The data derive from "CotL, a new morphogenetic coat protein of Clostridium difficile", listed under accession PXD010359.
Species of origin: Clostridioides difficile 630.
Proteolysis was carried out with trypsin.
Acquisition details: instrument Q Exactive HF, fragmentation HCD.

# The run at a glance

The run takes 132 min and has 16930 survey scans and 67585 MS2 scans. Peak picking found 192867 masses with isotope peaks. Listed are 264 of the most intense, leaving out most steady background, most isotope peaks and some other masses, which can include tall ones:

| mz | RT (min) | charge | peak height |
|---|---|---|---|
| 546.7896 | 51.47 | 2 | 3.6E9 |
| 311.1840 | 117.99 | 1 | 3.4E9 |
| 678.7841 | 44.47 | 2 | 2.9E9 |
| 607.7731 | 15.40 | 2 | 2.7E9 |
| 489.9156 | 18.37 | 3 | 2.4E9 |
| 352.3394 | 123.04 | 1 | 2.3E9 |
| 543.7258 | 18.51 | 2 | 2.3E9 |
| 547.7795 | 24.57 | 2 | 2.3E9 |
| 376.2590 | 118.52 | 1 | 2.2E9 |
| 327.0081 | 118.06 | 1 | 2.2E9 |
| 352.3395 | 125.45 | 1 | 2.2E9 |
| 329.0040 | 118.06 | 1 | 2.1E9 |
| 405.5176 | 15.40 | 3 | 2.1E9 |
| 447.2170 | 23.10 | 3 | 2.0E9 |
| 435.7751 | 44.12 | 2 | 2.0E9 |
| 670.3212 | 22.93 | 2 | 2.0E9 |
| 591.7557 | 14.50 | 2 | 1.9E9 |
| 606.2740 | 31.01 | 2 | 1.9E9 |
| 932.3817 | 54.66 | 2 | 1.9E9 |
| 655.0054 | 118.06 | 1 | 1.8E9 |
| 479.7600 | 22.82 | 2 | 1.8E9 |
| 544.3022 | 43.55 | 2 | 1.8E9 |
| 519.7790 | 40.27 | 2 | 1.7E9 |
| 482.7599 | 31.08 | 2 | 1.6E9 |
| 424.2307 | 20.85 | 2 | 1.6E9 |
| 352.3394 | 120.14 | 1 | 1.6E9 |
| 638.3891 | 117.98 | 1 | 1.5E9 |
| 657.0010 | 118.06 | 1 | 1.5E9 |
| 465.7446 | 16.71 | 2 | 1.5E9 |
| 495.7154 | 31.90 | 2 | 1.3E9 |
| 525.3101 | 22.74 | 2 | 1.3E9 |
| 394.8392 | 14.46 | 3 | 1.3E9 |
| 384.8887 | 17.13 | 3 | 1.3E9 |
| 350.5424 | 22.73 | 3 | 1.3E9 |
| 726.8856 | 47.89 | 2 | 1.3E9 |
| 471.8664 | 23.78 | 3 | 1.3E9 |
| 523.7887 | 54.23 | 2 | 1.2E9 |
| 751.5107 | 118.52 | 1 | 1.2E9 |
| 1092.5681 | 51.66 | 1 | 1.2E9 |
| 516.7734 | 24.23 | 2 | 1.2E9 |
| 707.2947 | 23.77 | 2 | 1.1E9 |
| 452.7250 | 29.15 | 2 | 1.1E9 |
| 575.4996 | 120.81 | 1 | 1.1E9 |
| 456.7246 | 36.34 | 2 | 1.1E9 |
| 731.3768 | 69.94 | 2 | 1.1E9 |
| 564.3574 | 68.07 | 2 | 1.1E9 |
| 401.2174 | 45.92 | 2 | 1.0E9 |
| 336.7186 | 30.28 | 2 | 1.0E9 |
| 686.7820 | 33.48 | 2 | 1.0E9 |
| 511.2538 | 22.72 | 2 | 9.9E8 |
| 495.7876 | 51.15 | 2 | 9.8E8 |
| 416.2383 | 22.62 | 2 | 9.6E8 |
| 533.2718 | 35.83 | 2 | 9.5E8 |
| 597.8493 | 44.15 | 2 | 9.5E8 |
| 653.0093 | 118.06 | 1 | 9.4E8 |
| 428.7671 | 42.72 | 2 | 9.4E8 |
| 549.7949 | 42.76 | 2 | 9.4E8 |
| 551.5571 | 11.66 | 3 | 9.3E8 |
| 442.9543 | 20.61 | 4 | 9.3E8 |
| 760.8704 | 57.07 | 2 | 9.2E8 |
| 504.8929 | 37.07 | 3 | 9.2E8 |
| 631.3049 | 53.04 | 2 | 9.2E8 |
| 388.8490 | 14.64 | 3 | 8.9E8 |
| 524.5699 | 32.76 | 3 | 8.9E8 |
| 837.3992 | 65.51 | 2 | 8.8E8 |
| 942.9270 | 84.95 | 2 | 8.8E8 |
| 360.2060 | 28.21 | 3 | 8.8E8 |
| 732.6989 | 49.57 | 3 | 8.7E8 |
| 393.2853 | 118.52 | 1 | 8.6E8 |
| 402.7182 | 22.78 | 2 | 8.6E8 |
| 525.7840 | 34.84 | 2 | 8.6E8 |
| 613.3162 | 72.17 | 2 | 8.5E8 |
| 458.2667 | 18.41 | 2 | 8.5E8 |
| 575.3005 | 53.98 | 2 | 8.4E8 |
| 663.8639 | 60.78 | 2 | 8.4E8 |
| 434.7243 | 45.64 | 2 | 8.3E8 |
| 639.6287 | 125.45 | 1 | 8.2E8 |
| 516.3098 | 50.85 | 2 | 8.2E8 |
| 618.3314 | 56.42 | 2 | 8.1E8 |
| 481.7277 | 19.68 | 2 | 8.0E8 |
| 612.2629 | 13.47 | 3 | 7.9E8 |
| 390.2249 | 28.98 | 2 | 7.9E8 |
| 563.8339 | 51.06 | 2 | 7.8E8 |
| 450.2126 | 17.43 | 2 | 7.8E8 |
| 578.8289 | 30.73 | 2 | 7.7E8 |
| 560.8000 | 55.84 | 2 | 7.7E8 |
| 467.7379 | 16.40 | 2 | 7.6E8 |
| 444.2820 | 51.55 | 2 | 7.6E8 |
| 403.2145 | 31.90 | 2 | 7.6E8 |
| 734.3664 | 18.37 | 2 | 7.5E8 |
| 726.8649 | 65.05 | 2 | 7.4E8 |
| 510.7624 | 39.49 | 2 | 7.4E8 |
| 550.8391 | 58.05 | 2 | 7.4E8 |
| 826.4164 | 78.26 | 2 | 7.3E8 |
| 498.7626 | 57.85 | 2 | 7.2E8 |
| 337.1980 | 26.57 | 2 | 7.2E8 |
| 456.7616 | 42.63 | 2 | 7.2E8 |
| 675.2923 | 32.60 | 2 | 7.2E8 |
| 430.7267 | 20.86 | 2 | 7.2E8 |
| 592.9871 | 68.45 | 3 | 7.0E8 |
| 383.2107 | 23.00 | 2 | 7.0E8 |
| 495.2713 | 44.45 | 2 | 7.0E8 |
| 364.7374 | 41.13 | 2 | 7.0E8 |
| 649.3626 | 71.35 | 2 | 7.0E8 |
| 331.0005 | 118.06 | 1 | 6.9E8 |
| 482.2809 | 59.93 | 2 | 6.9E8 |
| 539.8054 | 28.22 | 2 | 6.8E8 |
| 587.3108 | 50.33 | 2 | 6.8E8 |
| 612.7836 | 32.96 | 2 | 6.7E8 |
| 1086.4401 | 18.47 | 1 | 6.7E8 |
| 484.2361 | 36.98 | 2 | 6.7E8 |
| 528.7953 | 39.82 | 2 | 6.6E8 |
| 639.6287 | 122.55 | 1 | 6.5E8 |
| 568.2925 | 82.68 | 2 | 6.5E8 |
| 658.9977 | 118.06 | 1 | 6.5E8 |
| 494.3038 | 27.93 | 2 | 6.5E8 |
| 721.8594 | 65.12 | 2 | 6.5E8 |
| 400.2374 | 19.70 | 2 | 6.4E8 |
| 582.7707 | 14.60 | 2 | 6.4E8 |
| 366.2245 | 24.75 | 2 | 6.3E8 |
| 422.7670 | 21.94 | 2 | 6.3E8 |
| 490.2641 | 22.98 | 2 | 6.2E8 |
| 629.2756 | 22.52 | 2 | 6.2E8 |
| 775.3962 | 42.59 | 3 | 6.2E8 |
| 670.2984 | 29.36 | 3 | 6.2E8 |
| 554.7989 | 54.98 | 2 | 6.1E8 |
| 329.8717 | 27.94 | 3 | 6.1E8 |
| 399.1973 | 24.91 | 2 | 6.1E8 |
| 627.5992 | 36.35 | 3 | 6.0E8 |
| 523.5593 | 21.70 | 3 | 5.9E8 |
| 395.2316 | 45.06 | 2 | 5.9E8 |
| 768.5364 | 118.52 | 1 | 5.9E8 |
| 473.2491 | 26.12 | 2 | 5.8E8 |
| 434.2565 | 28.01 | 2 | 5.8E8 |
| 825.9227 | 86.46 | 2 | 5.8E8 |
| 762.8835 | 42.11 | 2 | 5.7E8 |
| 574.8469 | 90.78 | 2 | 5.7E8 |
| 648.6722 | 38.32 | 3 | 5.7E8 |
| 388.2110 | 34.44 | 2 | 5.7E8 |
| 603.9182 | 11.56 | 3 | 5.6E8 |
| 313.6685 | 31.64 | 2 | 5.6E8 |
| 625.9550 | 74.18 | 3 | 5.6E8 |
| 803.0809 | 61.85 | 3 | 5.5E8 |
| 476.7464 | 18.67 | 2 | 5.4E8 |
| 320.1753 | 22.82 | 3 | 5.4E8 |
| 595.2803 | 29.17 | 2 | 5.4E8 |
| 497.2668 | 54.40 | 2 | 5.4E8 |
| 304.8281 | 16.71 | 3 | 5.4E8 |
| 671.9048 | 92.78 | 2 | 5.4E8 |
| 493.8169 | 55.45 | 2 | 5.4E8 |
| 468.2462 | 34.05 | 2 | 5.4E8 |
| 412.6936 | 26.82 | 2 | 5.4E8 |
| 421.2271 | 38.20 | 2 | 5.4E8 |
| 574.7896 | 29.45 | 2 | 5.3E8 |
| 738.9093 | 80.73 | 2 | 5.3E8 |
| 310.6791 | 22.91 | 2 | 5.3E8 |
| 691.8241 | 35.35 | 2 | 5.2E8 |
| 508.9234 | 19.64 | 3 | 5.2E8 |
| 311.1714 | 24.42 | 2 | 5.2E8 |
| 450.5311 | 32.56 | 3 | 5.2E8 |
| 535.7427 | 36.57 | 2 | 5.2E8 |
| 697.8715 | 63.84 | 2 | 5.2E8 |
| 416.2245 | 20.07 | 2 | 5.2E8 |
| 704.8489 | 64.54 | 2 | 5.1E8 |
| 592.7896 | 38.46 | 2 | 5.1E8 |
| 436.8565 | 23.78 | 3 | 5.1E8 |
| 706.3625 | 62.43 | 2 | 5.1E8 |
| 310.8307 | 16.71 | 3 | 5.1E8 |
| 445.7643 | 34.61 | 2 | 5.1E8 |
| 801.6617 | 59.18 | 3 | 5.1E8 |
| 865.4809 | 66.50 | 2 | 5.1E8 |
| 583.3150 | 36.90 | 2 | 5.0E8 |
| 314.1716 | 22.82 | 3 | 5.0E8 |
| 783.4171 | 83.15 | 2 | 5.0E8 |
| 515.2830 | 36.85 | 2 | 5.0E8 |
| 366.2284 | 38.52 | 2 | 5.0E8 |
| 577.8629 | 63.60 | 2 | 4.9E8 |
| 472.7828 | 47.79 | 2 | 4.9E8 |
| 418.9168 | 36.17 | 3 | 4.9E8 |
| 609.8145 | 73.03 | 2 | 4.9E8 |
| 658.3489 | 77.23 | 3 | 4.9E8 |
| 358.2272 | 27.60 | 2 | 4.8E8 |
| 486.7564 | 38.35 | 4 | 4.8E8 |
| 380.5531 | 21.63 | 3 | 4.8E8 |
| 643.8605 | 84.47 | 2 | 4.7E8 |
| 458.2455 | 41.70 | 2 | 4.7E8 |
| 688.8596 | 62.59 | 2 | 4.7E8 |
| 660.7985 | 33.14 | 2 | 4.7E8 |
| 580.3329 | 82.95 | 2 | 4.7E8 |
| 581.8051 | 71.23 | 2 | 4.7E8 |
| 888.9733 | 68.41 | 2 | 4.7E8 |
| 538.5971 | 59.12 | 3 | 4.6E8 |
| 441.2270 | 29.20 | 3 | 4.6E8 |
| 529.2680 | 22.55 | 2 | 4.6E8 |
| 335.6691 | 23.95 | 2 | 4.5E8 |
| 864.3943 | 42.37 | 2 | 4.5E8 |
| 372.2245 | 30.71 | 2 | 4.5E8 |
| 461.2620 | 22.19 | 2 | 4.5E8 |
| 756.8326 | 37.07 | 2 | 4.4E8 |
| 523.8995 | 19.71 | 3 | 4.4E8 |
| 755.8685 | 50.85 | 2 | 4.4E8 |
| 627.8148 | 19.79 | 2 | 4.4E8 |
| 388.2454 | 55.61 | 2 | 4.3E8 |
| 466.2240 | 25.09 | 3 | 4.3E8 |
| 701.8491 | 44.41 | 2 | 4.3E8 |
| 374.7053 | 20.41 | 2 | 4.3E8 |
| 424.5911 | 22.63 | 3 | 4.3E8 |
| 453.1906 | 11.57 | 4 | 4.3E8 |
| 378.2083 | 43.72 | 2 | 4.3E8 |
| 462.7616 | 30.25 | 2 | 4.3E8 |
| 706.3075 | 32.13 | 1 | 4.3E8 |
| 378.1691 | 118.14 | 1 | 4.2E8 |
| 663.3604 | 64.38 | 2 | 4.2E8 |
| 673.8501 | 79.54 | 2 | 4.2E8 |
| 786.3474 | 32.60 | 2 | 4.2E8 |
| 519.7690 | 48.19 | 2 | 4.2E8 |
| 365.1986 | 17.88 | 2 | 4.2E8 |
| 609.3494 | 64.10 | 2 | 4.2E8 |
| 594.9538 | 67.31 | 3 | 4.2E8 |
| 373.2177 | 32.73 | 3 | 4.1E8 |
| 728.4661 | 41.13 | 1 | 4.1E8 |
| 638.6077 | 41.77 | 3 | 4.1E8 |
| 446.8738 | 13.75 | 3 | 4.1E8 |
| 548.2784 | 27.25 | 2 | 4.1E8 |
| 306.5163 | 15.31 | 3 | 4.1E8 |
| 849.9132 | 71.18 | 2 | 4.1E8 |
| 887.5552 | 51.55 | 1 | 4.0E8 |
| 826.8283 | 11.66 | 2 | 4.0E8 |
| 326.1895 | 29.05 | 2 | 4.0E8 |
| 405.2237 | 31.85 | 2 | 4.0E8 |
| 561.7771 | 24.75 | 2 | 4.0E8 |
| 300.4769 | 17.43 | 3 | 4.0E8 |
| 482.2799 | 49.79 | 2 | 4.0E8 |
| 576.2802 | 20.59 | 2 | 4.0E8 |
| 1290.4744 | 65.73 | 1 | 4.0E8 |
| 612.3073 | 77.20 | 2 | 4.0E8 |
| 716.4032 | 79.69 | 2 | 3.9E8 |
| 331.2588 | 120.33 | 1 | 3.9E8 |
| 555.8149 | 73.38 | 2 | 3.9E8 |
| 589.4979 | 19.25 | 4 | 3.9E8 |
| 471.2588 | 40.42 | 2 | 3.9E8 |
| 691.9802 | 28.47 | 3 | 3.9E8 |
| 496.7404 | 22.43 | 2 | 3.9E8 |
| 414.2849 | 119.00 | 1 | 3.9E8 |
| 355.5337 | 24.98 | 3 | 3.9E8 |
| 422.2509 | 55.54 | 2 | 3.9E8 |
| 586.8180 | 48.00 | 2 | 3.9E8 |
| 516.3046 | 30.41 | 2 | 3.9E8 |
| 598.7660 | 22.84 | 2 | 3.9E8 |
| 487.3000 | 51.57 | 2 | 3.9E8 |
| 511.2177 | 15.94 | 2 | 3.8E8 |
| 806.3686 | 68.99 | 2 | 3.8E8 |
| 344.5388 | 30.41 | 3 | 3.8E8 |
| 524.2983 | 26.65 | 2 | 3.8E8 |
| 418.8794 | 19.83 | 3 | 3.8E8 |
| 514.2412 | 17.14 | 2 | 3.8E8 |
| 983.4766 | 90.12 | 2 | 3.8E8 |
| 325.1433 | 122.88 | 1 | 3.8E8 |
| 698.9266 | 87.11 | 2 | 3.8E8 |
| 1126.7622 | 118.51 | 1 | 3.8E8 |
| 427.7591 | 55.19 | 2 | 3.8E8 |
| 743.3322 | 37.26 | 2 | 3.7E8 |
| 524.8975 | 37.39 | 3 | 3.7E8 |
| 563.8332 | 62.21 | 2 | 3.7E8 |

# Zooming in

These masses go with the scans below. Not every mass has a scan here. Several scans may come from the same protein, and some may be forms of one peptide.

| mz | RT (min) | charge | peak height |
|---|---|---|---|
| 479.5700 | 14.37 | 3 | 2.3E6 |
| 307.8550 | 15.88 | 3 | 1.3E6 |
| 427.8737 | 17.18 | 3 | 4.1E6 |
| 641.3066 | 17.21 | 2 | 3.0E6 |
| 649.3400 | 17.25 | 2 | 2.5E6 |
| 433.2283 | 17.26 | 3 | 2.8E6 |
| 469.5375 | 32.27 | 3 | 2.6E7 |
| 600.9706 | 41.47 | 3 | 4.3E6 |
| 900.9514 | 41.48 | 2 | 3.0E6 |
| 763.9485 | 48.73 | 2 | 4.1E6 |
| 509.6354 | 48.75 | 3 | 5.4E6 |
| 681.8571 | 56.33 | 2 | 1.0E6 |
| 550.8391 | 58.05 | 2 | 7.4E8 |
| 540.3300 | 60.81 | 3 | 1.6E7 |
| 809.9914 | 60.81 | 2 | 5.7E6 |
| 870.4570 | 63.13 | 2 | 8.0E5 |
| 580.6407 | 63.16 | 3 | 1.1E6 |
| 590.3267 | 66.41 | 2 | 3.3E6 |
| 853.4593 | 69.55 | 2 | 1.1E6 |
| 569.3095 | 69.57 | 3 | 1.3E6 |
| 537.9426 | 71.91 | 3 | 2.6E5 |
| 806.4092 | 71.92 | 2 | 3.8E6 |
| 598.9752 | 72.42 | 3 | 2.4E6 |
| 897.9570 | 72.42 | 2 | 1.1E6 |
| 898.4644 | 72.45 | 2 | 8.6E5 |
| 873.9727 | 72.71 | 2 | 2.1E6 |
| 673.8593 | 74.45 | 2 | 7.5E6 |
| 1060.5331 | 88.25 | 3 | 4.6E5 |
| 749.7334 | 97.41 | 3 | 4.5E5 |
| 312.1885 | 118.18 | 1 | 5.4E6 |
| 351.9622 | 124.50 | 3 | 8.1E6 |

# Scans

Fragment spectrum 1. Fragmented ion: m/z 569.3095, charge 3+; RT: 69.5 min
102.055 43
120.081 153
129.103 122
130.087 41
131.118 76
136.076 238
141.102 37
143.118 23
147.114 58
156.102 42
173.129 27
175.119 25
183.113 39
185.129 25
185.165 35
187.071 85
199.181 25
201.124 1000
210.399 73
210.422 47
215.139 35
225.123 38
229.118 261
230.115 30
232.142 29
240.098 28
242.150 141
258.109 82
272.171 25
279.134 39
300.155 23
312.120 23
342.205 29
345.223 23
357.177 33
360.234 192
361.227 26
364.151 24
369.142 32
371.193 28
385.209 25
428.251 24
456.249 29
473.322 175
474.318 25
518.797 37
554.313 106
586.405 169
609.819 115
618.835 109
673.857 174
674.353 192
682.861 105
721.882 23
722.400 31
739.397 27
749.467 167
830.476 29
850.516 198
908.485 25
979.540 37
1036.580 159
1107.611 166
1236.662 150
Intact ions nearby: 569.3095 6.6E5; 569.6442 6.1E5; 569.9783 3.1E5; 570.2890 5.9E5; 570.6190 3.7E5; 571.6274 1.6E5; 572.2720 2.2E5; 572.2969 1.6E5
Top hit: DIIQEAGETYLIGRK [very strong]
Source protein: Protein translocase subunit SecA 2 (secA2, Q183M9)
Identified fragments:
y1: 147.11
y3: 360.23
y4: 473.32
y5: 586.41
y6: 749.47
y7: 850.52
y8: 979.54
y9: 1036.58
y9 2+: 518.80
y10: 1107.61
y10 2+: 554.31
y11: 1236.66
y11 2+: 618.84
y12 2+: 682.86
y13 2+: 739.40
b2: 229.12
b3: 342.21
y1-H2O: 129.10
y1-NH3: 130.09
y11-H2O 2+: 609.82
y12-H2O 2+: 673.86
y12-NH3 2+: 674.35
a2: 201.12
int(GE): 187.07
int(QE-CO): 230.12
int(QE-H2O): 240.10
int(IQ): 242.15
int(QE): 258.11
int(IQE): 371.19
E immonium: 102.06
Y immonium: 136.08

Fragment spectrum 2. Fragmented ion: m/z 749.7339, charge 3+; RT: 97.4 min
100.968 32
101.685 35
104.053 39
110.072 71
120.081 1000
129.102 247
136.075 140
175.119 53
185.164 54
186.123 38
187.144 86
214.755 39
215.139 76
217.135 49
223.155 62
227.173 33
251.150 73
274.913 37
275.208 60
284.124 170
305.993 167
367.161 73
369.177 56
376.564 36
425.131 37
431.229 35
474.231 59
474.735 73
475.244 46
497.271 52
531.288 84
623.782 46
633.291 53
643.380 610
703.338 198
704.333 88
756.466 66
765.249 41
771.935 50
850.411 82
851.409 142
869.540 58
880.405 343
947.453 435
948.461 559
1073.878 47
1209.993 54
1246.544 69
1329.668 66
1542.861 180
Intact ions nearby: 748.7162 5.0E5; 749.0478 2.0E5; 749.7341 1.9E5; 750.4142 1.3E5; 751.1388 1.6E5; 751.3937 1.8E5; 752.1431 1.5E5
Top hit: HLYSTFMPADTLLIPGVDKK at M+1 [strong]
Source protein: Protein translocase subunit SecA 2 (secA2, Q183M9)
Identified fragments:
y2: 275.21
y6: 643.38
y7: 756.47
y8: 869.54
b2: 251.15
b7: 880.41
y1-H2O: 129.10
b11-H2O: 1246.54
b11-H2O 2+: 623.78
a2: 223.16
int(TL-CO): 187.14
int(TL): 215.14
int(PAD): 284.12
int(PGVD): 369.18
int(PGVDK): 497.27
M immonium: 104.05
H immonium: 110.07
F immonium: 120.08
Y immonium: 136.08

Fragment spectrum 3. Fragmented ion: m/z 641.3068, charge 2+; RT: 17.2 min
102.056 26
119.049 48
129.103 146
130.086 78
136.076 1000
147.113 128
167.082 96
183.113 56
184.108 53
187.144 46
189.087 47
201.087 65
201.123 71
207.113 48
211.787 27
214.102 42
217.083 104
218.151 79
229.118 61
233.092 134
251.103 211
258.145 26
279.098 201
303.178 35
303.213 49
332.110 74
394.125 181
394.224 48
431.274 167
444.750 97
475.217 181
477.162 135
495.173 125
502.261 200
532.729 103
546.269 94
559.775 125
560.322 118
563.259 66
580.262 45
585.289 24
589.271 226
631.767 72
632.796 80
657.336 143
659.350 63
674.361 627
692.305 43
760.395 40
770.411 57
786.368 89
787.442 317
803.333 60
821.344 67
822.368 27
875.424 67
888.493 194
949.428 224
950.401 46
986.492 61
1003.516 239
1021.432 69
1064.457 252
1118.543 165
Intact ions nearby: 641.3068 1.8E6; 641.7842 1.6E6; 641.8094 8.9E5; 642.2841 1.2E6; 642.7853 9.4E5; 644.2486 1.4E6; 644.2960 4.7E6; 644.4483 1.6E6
Top hit: YDDTINEQRK [very strong]
Source protein: Protein translocase subunit SecA 2 (secA2, Q183M9)
Identified fragments:
y1: 147.11
y2: 303.21
y3: 431.27
y4: 560.32
y5: 674.36
y6: 787.44
y6 2+: 394.22
y7: 888.49
y7 2+: 444.75
y8: 1003.52
y8 2+: 502.26
y9: 1118.54
y9 2+: 559.78
b2: 279.10
b3: 394.13
b4: 495.17
y1-H2O: 129.10
y1-NH3: 130.09
y5-NH3: 657.34
y6-NH3: 770.41
y8-NH3: 986.49
b4-H2O: 477.16
a2: 251.10
precursor-NH3 2+: 632.80
int(DT-CO): 189.09
int(DT): 217.08
int(DDT): 332.11
E immonium: 102.06
Y immonium: 136.08

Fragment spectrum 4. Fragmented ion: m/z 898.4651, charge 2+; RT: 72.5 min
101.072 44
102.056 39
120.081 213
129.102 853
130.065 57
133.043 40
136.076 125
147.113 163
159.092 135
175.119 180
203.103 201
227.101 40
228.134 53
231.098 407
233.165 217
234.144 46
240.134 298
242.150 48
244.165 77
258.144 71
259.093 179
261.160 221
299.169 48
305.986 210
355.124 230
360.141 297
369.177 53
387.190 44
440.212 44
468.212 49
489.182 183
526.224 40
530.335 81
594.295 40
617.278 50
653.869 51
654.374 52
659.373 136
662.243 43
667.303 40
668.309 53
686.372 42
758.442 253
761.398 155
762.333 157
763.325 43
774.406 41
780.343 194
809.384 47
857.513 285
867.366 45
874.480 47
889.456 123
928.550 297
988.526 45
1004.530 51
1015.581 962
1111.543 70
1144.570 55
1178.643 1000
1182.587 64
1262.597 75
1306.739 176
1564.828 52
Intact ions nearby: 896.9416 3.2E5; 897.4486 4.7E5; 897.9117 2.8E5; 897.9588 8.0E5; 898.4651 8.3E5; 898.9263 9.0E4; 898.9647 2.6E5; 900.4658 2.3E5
Top hit: TEEEKYSAVVEEIIR at M+1 [very strong]
Source protein: Protein translocase subunit SecA 2 (secA2, Q183M9)
Identified fragments:
y1: 175.12
y4: 530.34
y5: 659.37
y6: 758.44
y7: 857.51
y8: 928.55
y9: 1015.58
y10: 1178.64
y11: 1306.74
y11 2+: 653.87
y13: 1564.83
b2: 231.10
b3: 360.14
b4: 489.18
b5: 617.28
b6: 780.34
b7: 867.37
y13-NH3 2+: 774.41
b6-H2O: 762.33
a2: 203.10
precursor-NH3 2+: 889.46
int(EK-H2O): 240.13
int(EK): 258.14
int(EE): 259.09
int(EEK-H2O): 369.18
int(EEK): 387.19
E immonium: 102.06
Y immonium: 136.08
y11 2+ M+1: 654.37

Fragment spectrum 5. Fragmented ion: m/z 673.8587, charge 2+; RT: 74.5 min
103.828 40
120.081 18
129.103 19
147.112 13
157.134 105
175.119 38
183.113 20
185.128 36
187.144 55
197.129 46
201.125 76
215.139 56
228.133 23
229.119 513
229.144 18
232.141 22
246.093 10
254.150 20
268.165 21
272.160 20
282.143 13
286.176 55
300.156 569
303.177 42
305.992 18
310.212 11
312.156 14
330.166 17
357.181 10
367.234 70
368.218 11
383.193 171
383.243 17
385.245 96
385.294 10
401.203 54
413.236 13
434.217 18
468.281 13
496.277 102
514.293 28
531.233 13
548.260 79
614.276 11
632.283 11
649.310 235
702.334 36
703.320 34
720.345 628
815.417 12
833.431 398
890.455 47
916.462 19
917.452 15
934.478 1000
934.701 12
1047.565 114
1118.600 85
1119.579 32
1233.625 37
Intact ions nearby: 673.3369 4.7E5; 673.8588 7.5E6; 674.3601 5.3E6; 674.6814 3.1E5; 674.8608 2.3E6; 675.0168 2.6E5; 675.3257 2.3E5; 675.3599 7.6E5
Top hit: LDAITIATNMAGR [very strong]
Source protein: Protein translocase subunit SecA 2 (secA2, Q183M9)
Identified fragments:
y1: 175.12
y2: 232.14
y3: 303.18
y4: 434.22
y5: 548.26
y6: 649.31
y7: 720.35
y8: 833.43
y9: 934.48
y10: 1047.57
y11: 1118.60
y12: 1233.63
b2: 229.12
b3: 300.16
b4: 413.24
b5: 514.29
y5-NH3: 531.23
y6-NH3: 632.28
y7-H2O: 702.33
y7-NH3: 703.32
y8-H2O: 815.42
y9-H2O: 916.46
y9-NH3: 917.45
b3-H2O: 282.14
b5-H2O: 496.28
a2: 201.13
a3: 272.16
a4: 385.25
int(AI-CO): 157.13
int(AI): 185.13
int(IT-CO): 187.14
int(IT-H2O): 197.13
int(IT): 215.14
int(NM): 246.09
int(AIT-H2O): 268.17
int(AIT): 286.18
int(DAIT): 401.20

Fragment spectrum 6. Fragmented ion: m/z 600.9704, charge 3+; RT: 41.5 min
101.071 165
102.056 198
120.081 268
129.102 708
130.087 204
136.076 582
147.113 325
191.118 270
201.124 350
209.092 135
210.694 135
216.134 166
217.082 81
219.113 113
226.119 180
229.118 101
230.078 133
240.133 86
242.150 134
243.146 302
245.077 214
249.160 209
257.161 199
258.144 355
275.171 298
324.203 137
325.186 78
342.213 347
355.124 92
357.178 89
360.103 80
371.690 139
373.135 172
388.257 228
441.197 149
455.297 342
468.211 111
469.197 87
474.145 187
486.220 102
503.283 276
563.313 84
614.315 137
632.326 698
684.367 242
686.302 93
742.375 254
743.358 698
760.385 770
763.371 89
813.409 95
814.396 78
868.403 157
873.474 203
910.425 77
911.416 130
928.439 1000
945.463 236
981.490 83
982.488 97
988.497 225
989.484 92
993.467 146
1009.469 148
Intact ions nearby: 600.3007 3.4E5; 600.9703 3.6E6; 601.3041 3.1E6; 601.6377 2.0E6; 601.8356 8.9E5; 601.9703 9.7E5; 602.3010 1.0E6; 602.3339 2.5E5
Top hit: NKVLNDEDIQEDIQK [very strong]
Source protein: Protein translocase subunit SecA 2 (secA2, Q183M9)
Identified fragments:
y1: 147.11
y2: 275.17
y3: 388.26
y4: 503.28
y5: 632.33
y6: 760.39
y7: 873.47
y8: 988.50
b2: 243.15
b3: 342.21
b4: 455.30
b6: 684.37
b7: 813.41
b8: 928.44
y1-H2O: 129.10
y1-NH3: 130.09
y2-H2O: 257.16
y2-NH3: 258.14
y5-H2O: 614.32
y6-H2O: 742.38
y6-NH3: 743.36
y6-H2O 2+: 371.69
b2-NH3: 226.12
b3-H2O: 324.20
b3-NH3: 325.19
b8-H2O: 910.43
b8-NH3: 911.42
int(DI-CO): 201.12
int(DE-CO): 217.08
int(DI): 229.12
int(ND): 230.08
int(IQ): 242.15
int(DE): 245.08
int(QED-H2O): 355.12
int(DIQ): 357.18
int(DED): 360.10
int(QED): 373.14
int(NDED): 474.15
int(EDIQ): 486.22
Q immonium: 101.07
E immonium: 102.06

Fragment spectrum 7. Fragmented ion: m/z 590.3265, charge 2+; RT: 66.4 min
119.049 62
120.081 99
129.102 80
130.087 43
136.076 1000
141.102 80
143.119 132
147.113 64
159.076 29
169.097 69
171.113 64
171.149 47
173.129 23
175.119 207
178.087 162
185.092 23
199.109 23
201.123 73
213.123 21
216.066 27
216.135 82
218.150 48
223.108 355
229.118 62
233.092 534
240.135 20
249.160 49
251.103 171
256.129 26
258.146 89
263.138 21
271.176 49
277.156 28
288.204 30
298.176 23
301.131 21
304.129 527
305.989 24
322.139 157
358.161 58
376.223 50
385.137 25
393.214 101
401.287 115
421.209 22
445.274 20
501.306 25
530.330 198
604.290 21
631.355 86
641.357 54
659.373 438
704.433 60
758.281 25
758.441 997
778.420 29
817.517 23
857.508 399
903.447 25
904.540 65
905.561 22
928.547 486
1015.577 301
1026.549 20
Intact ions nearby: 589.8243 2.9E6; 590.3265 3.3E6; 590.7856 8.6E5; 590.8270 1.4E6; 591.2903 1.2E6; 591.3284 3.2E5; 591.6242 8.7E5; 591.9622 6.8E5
Top hit: YSAVVEEIIR at M+1 [very strong]
Source protein: Protein translocase subunit SecA 2 (secA2, Q183M9)
Identified fragments:
y1: 175.12
y2: 288.20
y3: 401.29
y4: 530.33
y5: 659.37
y6: 758.44
y7: 857.51
y8: 928.55
y9: 1015.58
b2: 251.10
b3: 322.14
b4: 421.21
y2-NH3: 271.18
y5-H2O: 641.36
b2-H2O: 233.09
b3-H2O: 304.13
a2: 223.11
a4: 393.21
int(AV-CO): 143.12
int(SA): 159.08
int(AV): 171.11
int(VE-CO): 201.12
int(VE): 229.12
int(SAV-H2O): 240.14
int(SAV): 258.15
int(VEE): 358.16
Y immonium: 136.08

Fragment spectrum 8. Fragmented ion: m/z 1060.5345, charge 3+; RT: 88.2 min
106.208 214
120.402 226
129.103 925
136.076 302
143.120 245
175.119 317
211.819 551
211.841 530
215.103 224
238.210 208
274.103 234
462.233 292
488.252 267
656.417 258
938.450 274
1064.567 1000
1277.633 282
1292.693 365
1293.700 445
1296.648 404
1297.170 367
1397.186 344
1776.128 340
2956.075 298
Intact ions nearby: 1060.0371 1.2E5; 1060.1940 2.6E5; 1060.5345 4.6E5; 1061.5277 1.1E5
Top hit: GTDISLGAGDKEEEQEVKDLGGLYVIGTER at M+1 [weak]
Source protein: Protein translocase subunit SecA 2 (secA2, Q183M9), if the peptide is right
Identified fragments:
y1: 175.12
y4: 462.23
y10: 1064.57
y12: 1292.69
y24 2+: 1296.65
b3: 274.10
Y immonium: 136.08
y12 M+1: 1293.70

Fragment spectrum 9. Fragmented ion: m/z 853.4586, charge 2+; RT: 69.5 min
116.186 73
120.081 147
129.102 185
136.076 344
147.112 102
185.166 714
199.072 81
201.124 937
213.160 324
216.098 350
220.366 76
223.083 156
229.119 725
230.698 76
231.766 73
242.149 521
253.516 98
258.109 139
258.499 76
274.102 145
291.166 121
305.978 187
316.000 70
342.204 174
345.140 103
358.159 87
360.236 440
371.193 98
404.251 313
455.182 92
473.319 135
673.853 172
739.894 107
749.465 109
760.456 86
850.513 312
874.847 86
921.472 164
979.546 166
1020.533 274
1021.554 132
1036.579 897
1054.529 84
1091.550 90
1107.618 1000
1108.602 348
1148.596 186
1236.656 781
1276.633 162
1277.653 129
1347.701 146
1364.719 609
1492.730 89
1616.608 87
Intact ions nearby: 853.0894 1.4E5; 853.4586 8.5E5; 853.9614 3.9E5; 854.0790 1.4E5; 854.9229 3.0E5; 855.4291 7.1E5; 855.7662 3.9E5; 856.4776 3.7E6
The same neutral mass as scan 1, at another charge and at about the same time. Recurring here: scan 1's y3, y4, y6, y7, y8, y9, y10 and y11.
Top hit: DIIQEAGETYLIGRK [very strong]
Source protein: Protein translocase subunit SecA 2 (secA2, Q183M9)
Identified fragments:
y1: 147.11
y3: 360.24
y4: 473.32
y6: 749.47
y7: 850.51
y8: 979.55
y9: 1036.58
y10: 1107.62
y11: 1236.66
y12: 1364.72
b2: 229.12
b3: 342.20
y1-H2O: 129.10
y12-NH3: 1347.70
y12-H2O 2+: 673.85
a2: 201.12
int(IQ): 242.15
int(QE): 258.11
int(IQE): 371.19
Y immonium: 136.08

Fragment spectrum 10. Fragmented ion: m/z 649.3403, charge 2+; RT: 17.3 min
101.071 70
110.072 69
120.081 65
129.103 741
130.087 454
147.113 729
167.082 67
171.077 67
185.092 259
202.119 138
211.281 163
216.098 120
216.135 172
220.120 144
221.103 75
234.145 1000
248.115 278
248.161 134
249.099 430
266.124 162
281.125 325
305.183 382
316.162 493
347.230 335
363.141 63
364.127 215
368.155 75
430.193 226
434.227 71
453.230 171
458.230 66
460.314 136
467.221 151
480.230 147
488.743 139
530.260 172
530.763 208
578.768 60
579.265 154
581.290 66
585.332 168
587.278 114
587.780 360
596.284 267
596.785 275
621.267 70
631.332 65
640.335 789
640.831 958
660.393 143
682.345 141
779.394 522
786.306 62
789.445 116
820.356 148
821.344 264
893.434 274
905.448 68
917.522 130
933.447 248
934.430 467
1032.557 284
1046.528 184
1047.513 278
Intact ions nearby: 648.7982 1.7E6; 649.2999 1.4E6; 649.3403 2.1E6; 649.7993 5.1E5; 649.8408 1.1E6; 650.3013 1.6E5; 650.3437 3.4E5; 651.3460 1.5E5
Top hit: QHDKEAEIISK [very strong]
Source protein: Protein translocase subunit SecA 2 (secA2, Q183M9)
Identified fragments:
y1: 147.11
y2: 234.15
y3: 347.23
y4: 460.31
y6: 660.39
y9: 1032.56
b2: 266.12
y1-H2O: 129.10
y1-NH3: 130.09
y2-H2O: 216.14
b2-H2O: 248.12
b2-NH3: 249.10
b3-H2O: 363.14
b3-NH3: 364.13
b5-NH3: 621.27
b7-H2O: 820.36
b7-NH3: 821.34
b8-H2O: 933.45
b8-NH3: 934.43
b8-H2O 2+: 467.22
b9-H2O: 1046.53
b9-NH3: 1047.51
a1: 101.07
precursor-H2O 2+: 640.34
precursor-NH3 2+: 640.83
H immonium: 110.07

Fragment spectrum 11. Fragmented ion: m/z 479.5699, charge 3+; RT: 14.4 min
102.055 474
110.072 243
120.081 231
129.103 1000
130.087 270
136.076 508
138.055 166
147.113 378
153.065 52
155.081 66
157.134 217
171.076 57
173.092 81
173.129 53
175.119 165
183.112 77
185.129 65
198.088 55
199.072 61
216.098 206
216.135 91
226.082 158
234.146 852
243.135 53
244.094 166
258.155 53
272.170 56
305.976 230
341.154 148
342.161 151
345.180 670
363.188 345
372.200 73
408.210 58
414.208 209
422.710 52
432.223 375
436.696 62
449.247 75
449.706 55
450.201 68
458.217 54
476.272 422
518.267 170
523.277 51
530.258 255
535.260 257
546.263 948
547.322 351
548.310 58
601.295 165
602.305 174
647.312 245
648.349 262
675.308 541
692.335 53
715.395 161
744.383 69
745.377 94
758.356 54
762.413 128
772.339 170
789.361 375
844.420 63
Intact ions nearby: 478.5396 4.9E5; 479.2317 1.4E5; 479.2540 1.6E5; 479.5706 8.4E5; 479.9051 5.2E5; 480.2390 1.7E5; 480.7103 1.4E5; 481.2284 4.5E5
Top hit: RTSSNENTAIESK [very strong]
Source protein: Protein translocase subunit SecA 2 (secA2, Q183M9)
Identified fragments:
y1: 147.11
y2: 234.15
y3: 363.19
y4: 476.27
b2: 258.16
b4: 432.22
b5: 546.26
b6: 675.31
y1-H2O: 129.10
y1-NH3: 130.09
y2-H2O: 216.14
y3-H2O: 345.18
y3-H2O 2+: 173.09
y7-H2O: 744.38
y7-NH3: 745.38
b4-H2O: 414.21
b8-H2O 2+: 436.70
a5: 518.27
a6: 647.31
int(AI-CO): 157.13
int(AI): 185.13
int(NT-H2O): 198.09
int(NT): 216.10
int(NE-H2O): 226.08
int(IE): 243.14
int(NE): 244.09
E immonium: 102.06

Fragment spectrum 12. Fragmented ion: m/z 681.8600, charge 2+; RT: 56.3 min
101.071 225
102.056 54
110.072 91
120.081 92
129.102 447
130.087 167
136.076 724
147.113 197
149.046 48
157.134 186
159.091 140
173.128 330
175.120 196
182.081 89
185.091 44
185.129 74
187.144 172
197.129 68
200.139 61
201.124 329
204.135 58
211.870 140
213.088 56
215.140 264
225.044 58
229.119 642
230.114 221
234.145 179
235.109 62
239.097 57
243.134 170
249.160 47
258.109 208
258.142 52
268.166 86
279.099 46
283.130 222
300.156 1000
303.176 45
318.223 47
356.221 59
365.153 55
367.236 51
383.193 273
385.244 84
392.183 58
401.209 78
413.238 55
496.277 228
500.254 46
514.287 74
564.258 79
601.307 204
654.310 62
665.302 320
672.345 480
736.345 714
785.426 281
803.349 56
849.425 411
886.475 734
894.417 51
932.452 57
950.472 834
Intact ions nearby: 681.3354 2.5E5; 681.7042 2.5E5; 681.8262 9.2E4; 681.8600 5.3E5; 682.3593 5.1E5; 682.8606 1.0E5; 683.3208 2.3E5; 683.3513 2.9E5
Compared with scan 5, this peptide measures about 16.00 Da heavier. Shared peaks include that scan's b2, b3, b4, b5, y1 and y3. Moved by the same mass: that scan's y5 to 564.26, y6 to 665.30, y7 to 736.35, y8 to 849.43, y9 to 950.47.
Top hit: LDAITIATNM[+15.9949]AGR [strong]
Source protein: Protein translocase subunit SecA 2 (secA2, Q183M9)
Identified fragments:
y1: 175.12
y3: 303.18
y5: 564.26
y6: 665.30
y7: 736.35
y8: 849.43
y9: 950.47
b2: 229.12
b3: 300.16
b4: 413.24
b5: 514.29
y6-CH4SO: 601.31
y7-CH4SO: 672.35
y8-CH4SO: 785.43
y9-CH4SO: 886.48
y9-H2O: 932.45
b5-H2O: 496.28
a2: 201.12
a4: 385.24

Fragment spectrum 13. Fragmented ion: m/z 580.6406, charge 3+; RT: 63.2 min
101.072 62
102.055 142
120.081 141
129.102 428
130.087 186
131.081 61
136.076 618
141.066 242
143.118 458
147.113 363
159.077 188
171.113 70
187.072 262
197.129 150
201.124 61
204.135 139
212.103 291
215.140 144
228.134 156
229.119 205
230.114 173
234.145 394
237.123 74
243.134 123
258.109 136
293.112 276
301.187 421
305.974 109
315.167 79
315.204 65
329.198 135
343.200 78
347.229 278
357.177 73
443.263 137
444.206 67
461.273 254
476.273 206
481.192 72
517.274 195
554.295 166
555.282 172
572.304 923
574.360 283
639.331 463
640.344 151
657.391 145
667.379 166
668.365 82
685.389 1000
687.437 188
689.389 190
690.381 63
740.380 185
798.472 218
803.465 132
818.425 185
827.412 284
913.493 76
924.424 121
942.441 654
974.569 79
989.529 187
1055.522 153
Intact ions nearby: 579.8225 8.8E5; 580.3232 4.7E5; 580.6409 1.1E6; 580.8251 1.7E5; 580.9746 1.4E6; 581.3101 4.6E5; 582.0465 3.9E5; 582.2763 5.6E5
Top hit: KSVQEIIDSTYEISK [very strong]
Source protein: Protein translocase subunit SecA 2 (secA2, Q183M9)
Identified fragments:
y1: 147.11
y2: 234.15
y3: 347.23
y4: 476.27
y5: 639.33
y6: 740.38
y7: 827.41
y8: 942.44
y9: 1055.52
b3: 315.20
b4: 443.26
b5: 572.30
b6: 685.39
b6 2+: 343.20
b7: 798.47
b8: 913.49
y1-H2O: 129.10
y1-NH3: 130.09
y8-H2O: 924.42
b5-H2O: 554.30
b5-NH3: 555.28
b6-H2O: 667.38
b6-NH3: 668.37
a6: 657.39
int(IS): 201.12
int(EI-CO): 215.14
int(VQ): 228.13
int(ID): 229.12
int(QE-CO): 230.11
int(EI): 243.13
int(QE): 258.11
int(YE): 293.11
int(SVQ): 315.17
int(VQE): 357.18
int(SVQE): 444.21
int(STYE): 481.19
Q immonium: 101.07
E immonium: 102.06
Y immonium: 136.08

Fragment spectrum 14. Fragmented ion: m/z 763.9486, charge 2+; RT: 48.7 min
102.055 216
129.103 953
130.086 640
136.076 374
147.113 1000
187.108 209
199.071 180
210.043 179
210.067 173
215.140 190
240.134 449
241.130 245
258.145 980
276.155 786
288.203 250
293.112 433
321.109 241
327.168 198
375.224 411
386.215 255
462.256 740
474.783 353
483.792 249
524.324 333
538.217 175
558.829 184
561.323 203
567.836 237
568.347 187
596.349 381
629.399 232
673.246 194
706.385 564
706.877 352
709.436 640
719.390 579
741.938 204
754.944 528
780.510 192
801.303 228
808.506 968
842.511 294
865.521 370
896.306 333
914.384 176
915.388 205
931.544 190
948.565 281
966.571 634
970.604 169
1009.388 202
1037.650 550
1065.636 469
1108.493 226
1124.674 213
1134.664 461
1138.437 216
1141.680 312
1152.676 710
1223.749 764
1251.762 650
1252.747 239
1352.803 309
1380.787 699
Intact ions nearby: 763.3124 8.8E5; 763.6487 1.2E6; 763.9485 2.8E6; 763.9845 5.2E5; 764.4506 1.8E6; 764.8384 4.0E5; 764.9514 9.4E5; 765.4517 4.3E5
Top hit: TRQPILVGTVSVEK [very strong]
Source protein: Protein translocase subunit SecA 2 (secA2, Q183M9)
Identified fragments:
y1: 147.11
y2: 276.16
y3: 375.22
y4: 462.26
y5: 561.32
y7: 719.39
y9: 931.54
y11: 1141.68
b3: 386.22
b5: 596.35
b6: 709.44
b7: 808.51
b8: 865.52
b9: 966.57
b9 2+: 483.79
b10: 1065.64
b11: 1152.68
b13: 1380.79
y1-H2O: 129.10
y1-NH3: 130.09
y2-H2O: 258.15
b2-NH3: 241.13
b9-H2O: 948.57
b9-H2O 2+: 474.78
b10-H2O 2+: 524.32
b11-H2O: 1134.66
b11-H2O 2+: 567.84
a7: 780.51
a10: 1037.65
a11: 1124.67
precursor-H2O 2+: 754.94
int(VS): 187.11
E immonium: 102.06

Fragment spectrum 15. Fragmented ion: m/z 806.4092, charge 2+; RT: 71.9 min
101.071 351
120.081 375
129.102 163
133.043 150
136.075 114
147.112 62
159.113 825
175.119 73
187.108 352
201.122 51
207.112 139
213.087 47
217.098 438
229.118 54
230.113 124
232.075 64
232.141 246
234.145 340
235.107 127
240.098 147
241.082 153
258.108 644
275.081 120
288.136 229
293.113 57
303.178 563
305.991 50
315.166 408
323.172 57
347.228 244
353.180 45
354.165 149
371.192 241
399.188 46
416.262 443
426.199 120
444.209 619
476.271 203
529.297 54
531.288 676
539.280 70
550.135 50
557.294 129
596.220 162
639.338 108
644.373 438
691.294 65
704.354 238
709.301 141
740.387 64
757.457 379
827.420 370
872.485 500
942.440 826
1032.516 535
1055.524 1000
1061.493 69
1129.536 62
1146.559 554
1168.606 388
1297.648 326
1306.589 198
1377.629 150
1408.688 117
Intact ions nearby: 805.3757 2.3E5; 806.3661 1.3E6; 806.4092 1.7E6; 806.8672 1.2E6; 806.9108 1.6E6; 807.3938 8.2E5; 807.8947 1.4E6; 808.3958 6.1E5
Compared with scan 13, the neutral mass is about 128.10 Da lighter. The peaks in common include that scan's y2, y3, y4, y5, y6, y7, y8 and y9. Shifted by that mass: scan 13's b3 to 187.11 (b2 here), b4 to 315.17 (b3 here), b5 to 444.21 (b4 here), b6 to 557.29 (b5 here).
Top hit: SVQEIIDSTYEISK [very strong]
Source protein: Protein translocase subunit SecA 2 (secA2, Q183M9)
Identified fragments:
y1: 147.11
y2: 234.15
y3: 347.23
y4: 476.27
y5: 639.34
y6: 740.39
y7: 827.42
y8: 942.44
y9: 1055.52
y10: 1168.61
y11: 1297.65
b2: 187.11
b3: 315.17
b4: 444.21
b5: 557.29
y1-H2O: 129.10
y12-NH3: 1408.69
y12-H2O 2+: 704.35
b4-H2O: 426.20
b5-H2O: 539.28
a2: 159.11
a5: 529.30
int(IS): 201.12
int(ID): 229.12
int(QE-CO): 230.11
int(QE-H2O): 240.10
int(QE): 258.11
int(YE): 293.11
int(QEI-H2O): 353.18
int(QEI): 371.19
Q immonium: 101.07
Y immonium: 136.08
Apparently also in the isolation window: FSAC[+57.0215]NC[+57.0215]DLIDIAGR/2 at m/z 806.37, with y1 175.12, y2 232.14, b2 235.11, y3 303.18, y4 416.26, y5 531.29, y6 644.37, y7 757.46, y8 872.49, y9 1032.52, y10 1146.56, y11 1306.59, y12 1377.63

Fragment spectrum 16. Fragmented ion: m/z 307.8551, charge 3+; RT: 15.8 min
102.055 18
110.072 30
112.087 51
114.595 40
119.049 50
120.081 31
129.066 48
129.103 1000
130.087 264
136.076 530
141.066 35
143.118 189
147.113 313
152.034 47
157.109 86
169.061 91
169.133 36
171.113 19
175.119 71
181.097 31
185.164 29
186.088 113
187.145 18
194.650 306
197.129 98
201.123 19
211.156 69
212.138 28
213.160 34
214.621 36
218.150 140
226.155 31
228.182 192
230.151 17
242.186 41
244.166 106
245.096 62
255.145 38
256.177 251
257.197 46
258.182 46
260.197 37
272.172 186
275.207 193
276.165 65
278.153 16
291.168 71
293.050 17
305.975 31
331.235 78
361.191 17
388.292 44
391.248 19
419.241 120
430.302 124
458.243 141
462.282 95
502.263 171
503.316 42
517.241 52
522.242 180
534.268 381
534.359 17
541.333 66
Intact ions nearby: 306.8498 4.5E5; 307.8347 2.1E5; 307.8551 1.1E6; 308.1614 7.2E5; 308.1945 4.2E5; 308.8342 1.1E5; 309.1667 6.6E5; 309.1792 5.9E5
Top hit: RVYDLKK [moderate]; RVYDIKK [very weak]
The sequence fits with Ile and with Leu.
Source protein: Protein translocase subunit SecA 2 (secA2, Q183M9)
Identified fragments for the first candidate:
y1: 147.11
y2: 275.21
y3: 388.29
y3 2+: 194.65
y4: 503.32
b2: 256.18
b3: 419.24
b4: 534.27
y1-H2O: 129.10
y1-NH3: 130.09
y2-H2O: 257.20
y2-NH3: 258.18
b2-NH3 2+: 120.08
b4-NH3: 517.24
a2: 228.18
a3: 391.25
int(LK): 242.19
R-NH3 immonium: 112.09
Y immonium: 136.08

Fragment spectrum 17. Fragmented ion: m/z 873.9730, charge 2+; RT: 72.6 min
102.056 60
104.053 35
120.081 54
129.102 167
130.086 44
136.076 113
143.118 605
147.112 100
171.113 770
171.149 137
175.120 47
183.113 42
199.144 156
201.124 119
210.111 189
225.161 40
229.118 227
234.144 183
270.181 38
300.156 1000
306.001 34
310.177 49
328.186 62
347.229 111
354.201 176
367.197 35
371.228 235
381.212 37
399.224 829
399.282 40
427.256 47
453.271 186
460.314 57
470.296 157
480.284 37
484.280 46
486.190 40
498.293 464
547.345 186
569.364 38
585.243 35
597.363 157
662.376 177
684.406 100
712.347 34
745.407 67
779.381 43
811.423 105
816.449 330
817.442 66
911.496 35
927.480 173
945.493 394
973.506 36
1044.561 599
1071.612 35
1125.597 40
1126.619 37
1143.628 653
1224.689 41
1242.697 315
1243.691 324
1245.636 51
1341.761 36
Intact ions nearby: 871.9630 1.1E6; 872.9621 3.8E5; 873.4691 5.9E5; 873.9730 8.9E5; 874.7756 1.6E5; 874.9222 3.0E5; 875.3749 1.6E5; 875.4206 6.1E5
Top hit: none found

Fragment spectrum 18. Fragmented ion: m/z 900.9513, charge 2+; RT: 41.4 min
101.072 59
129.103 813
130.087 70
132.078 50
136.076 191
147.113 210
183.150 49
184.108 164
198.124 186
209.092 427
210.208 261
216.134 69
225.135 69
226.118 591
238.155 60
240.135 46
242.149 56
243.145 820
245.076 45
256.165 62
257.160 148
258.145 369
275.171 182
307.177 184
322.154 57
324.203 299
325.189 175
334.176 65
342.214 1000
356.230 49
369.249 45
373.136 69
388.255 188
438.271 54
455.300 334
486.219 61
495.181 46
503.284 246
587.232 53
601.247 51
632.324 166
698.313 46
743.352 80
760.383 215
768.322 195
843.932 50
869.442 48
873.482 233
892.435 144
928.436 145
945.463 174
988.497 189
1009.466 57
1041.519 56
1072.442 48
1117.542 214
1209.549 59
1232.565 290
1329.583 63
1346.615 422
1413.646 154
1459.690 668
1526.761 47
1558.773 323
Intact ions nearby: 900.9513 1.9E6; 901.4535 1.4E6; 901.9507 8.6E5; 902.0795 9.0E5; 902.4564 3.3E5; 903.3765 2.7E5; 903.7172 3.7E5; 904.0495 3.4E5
Same neutral mass as scan 6, in a different charge state and at about the same time. Shared peaks include scan 6's b8, y1, y2, y3, y4, y5, y6 and y8.
Top hit: NKVLNDEDIQEDIQK [very strong]
Source protein: Protein translocase subunit SecA 2 (secA2, Q183M9)
Identified fragments:
y1: 147.11
y2: 275.17
y3: 388.26
y4: 503.28
y5: 632.32
y6: 760.38
y8: 988.50
y9: 1117.54
y10: 1232.57
y11: 1346.62
y12: 1459.69
y13: 1558.77
y14 2+: 843.93
b2: 243.15
b3: 342.21
b4: 455.30
b8: 928.44
b9: 1041.52
b12: 1413.65
y1-H2O: 129.10
y1-NH3: 130.09
y2-H2O: 257.16
y2-NH3: 258.15
y6-NH3: 743.35
y11-NH3: 1329.58
b2-H2O: 225.14
b2-NH3: 226.12
b3-H2O: 324.20
b3-NH3: 325.19
b4-NH3: 438.27
b12-H2O 2+: 698.31
precursor-NH3 2+: 892.44
int(IQ): 242.15
int(DE): 245.08
int(QED): 373.14
int(EDIQ): 486.22
Q immonium: 101.07

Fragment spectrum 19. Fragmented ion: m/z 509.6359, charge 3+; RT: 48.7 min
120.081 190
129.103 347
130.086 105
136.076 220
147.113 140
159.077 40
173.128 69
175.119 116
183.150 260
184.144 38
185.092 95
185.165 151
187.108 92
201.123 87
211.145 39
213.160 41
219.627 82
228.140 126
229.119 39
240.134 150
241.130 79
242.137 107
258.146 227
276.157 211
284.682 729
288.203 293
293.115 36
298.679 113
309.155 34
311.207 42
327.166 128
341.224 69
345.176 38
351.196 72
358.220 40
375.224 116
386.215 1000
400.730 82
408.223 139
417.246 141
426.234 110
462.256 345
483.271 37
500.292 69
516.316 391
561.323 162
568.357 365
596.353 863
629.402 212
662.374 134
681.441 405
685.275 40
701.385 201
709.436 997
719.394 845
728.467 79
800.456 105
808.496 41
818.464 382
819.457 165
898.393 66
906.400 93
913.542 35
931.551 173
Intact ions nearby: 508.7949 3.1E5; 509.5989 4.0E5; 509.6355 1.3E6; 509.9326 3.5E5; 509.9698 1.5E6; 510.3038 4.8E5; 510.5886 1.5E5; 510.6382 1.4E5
The same neutral mass as scan 14, in a different charge state and at about the same time. Recurring here: that scan's b6, y1, y2, y3, y4, y5, y7 and y9.
Top hit: TRQPILVGTVSVEK [very strong]
Source protein: Protein translocase subunit SecA 2 (secA2, Q183M9)
Identified fragments:
y1: 147.11
y2: 276.16
y3: 375.22
y4: 462.26
y5: 561.32
y6: 662.37
y7: 719.39
y8: 818.46
y9: 931.55
b3: 386.22
b4: 483.27
b4 2+: 242.14
b5: 596.35
b5 2+: 298.68
b6: 709.44
y1-H2O: 129.10
y1-NH3: 130.09
y2-H2O: 258.15
y7-H2O: 701.39
y7-H2O 2+: 351.20
y8-H2O: 800.46
y8-H2O 2+: 400.73
y9-H2O: 913.54
b2-NH3: 241.13
a3: 358.22
a5: 568.36
a6: 681.44
int(GT): 159.08
int(TV-CO): 173.13
int(PI-CO): 183.15
int(LV-CO): 185.17
int(VS): 187.11
int(TV): 201.12
int(PI): 211.15
int(LV): 213.16
int(VE): 229.12
int(GTVS): 345.18

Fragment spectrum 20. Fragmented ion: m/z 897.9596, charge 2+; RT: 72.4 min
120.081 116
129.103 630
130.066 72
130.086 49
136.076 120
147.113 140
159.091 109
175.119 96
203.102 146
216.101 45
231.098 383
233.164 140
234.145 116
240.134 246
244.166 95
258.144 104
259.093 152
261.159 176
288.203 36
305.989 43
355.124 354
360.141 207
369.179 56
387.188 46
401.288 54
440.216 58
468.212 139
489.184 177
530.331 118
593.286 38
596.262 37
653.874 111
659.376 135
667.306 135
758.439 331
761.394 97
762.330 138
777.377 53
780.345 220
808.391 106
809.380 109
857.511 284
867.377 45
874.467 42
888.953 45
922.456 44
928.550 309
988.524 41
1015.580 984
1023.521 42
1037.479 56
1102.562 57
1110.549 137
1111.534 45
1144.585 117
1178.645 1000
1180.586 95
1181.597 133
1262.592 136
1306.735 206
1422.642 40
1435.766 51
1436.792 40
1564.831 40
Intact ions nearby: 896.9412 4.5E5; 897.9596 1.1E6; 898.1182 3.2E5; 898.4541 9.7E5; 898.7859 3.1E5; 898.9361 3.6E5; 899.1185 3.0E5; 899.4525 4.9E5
Top hit: TEEEKYSAVVEEIIR [very strong]
Source protein: Protein translocase subunit SecA 2 (secA2, Q183M9)
Identified fragments:
y1: 175.12
y2: 288.20
y3: 401.29
y4: 530.33
y5: 659.38
y6: 758.44
y7: 857.51
y8: 928.55
y9: 1015.58
y10: 1178.65
y11: 1306.74
y11 2+: 653.87
y13: 1564.83
b2: 231.10
b3: 360.14
b4: 489.18
b6: 780.35
b7: 867.38
b9: 1037.48
b6-H2O: 762.33
a2: 203.10
precursor-H2O 2+: 888.95
int(EK-H2O): 240.13
int(EK): 258.14
int(EE): 259.09
int(EEK-H2O): 369.18
int(EEK): 387.19
Y immonium: 136.08

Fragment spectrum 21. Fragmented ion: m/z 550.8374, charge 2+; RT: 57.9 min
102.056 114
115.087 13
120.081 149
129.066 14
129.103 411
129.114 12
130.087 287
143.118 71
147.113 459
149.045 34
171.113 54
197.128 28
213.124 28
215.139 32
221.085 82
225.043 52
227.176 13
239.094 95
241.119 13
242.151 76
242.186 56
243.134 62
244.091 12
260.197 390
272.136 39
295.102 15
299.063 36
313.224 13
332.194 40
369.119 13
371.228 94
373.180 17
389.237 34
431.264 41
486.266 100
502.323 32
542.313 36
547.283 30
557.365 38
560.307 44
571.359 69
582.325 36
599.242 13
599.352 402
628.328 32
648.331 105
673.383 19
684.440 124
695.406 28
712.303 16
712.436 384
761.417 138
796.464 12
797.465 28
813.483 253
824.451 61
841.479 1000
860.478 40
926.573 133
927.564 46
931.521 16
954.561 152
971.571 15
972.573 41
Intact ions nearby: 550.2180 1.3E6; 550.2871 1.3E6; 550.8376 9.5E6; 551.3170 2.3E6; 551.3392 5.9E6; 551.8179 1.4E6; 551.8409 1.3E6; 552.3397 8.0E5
Top hit: DLITRIELK [weak]; DLIRTIELK [very weak]
The order of two neighbouring residues is in doubt.
Source protein: Plasmid recombination-like protein (SAMEA1402399_04111, A0AB74QJC7), if the peptide is right
Identified fragments for the first candidate:
y1: 147.11
y2: 260.20
y3: 389.24
y4: 502.32
b5: 599.35
b6: 712.44
b7: 841.48
b8: 954.56
y1-H2O: 129.10
y1-NH3: 130.09
y2-H2O: 242.19
y3-H2O: 371.23
b5-NH3: 582.33
b6-NH3: 695.41
b7-NH3: 824.45
a5: 571.36
a6: 684.44
a7: 813.48
a8: 926.57
int(IT-H2O): 197.13
int(IT): 215.14
int(LI): 227.18
int(IE): 243.13
E immonium: 102.06
R immonium: 129.11
Apparently also in the isolation window: GLAVITEVSGR/2 at m/z 551.32, with b2 171.11, b3 242.15, y5 547.28, y6 648.33, y7 761.42, y9 931.52

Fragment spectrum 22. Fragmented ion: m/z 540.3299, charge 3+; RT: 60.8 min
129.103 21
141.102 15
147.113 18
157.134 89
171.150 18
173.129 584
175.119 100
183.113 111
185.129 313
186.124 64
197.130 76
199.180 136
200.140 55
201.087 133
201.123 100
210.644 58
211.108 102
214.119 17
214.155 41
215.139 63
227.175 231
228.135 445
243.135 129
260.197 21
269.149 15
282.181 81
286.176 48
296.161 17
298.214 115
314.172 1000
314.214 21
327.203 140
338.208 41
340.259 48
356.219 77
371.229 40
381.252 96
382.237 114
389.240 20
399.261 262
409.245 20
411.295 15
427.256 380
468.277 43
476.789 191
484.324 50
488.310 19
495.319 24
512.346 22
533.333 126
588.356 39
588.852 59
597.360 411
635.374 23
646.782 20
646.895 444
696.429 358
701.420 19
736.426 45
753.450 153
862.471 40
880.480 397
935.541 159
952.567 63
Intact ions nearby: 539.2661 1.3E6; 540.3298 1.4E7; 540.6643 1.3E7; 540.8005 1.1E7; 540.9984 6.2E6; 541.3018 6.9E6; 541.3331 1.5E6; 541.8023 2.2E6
Top hit: LNVVQIPTNRPVIR [very strong]
Source protein: Protein translocase subunit SecA 2 (secA2, Q183M9)
Identified fragments:
y1: 175.12
y4: 484.32
y8: 952.57
y8 2+: 476.79
y9 2+: 533.33
y10 2+: 597.36
y11 2+: 646.90
y12 2+: 696.43
y13 2+: 753.45
b2: 228.14
b3: 327.20
y8-NH3: 935.54
y8-NH3 2+: 468.28
y10-H2O 2+: 588.36
y10-NH3 2+: 588.85
b2-NH3: 211.11
b4-NH3: 409.25
a2: 200.14
Apparently also in the isolation window: SLGSTFVEIK/2 at m/z 540.80, with y1 147.11, b2 201.12, y2 260.20, y3 389.24, y4 488.31, y5 635.37, y6 736.43, y8 880.48

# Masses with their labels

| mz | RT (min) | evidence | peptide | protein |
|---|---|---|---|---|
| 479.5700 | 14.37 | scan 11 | RTSSNENTAIESK | secA2 |
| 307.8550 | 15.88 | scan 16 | RVYDLKK (I or L uncertain) | secA2 |
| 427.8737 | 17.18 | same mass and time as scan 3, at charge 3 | YDDTINEQRK | secA2 |
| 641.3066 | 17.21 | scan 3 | YDDTINEQRK | secA2 |
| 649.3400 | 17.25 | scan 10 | QHDKEAEIISK | secA2 |
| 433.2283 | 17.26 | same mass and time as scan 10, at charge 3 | QHDKEAEIISK | secA2 |
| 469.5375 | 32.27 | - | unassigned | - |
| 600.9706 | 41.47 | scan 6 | NKVLNDEDIQEDIQK | secA2 |
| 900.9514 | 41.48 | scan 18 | NKVLNDEDIQEDIQK | secA2 |
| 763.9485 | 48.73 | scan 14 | TRQPILVGTVSVEK | secA2 |
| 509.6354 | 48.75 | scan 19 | TRQPILVGTVSVEK | secA2 |
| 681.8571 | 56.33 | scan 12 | LDAITIATNM[+15.9949]AGR | secA2 |
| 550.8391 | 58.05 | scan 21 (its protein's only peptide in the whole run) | DLITRIELK (uncertain) | Plasmid recombination-like protein (A0AB74QJC7), if the peptide is right (rests on one peptide) |
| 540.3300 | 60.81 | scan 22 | LNVVQIPTNRPVIR | secA2 |
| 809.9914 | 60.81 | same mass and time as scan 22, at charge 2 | LNVVQIPTNRPVIR | secA2 |
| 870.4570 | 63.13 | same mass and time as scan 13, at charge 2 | KSVQEIIDSTYEISK | secA2 |
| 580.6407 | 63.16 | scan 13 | KSVQEIIDSTYEISK | secA2 |
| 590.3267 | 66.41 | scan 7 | YSAVVEEIIR at M+1 | secA2 |
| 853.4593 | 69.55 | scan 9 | DIIQEAGETYLIGRK | secA2 |
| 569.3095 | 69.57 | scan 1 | DIIQEAGETYLIGRK | secA2 |
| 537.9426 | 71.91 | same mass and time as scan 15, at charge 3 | SVQEIIDSTYEISK | secA2 |
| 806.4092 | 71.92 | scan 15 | SVQEIIDSTYEISK | secA2 |
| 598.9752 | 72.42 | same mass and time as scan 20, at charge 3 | TEEEKYSAVVEEIIR | secA2 |
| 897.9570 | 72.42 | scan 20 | TEEEKYSAVVEEIIR | secA2 |
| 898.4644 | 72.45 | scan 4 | TEEEKYSAVVEEIIR at M+1 | secA2 |
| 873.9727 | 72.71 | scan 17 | unassigned | - |
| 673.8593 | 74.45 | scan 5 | LDAITIATNMAGR | secA2 |
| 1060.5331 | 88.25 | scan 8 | GTDISLGAGDKEEEQEVKDLGGLYVIGTER at M+1 (uncertain) | secA2, if the peptide is right |
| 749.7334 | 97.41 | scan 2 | HLYSTFMPADTLLIPGVDKK at M+1 | secA2 |
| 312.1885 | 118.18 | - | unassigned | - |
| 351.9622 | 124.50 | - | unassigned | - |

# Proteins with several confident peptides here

- Scans 1, 2, 3, 4, 5, 6, 7, 9, 10, 11, 12, 13, 14, 15, 16, 18, 19, 20 and 22: 14 peptides of Protein translocase subunit SecA 2 (secA2, Q183M9). These scans cover residues 386-399, 409-423, 427-440, 462-472, 476-488, 566-578, 605-614, 621-635, 639-653 and 662-702 of its 781 residues. Scan 8 may belong here too.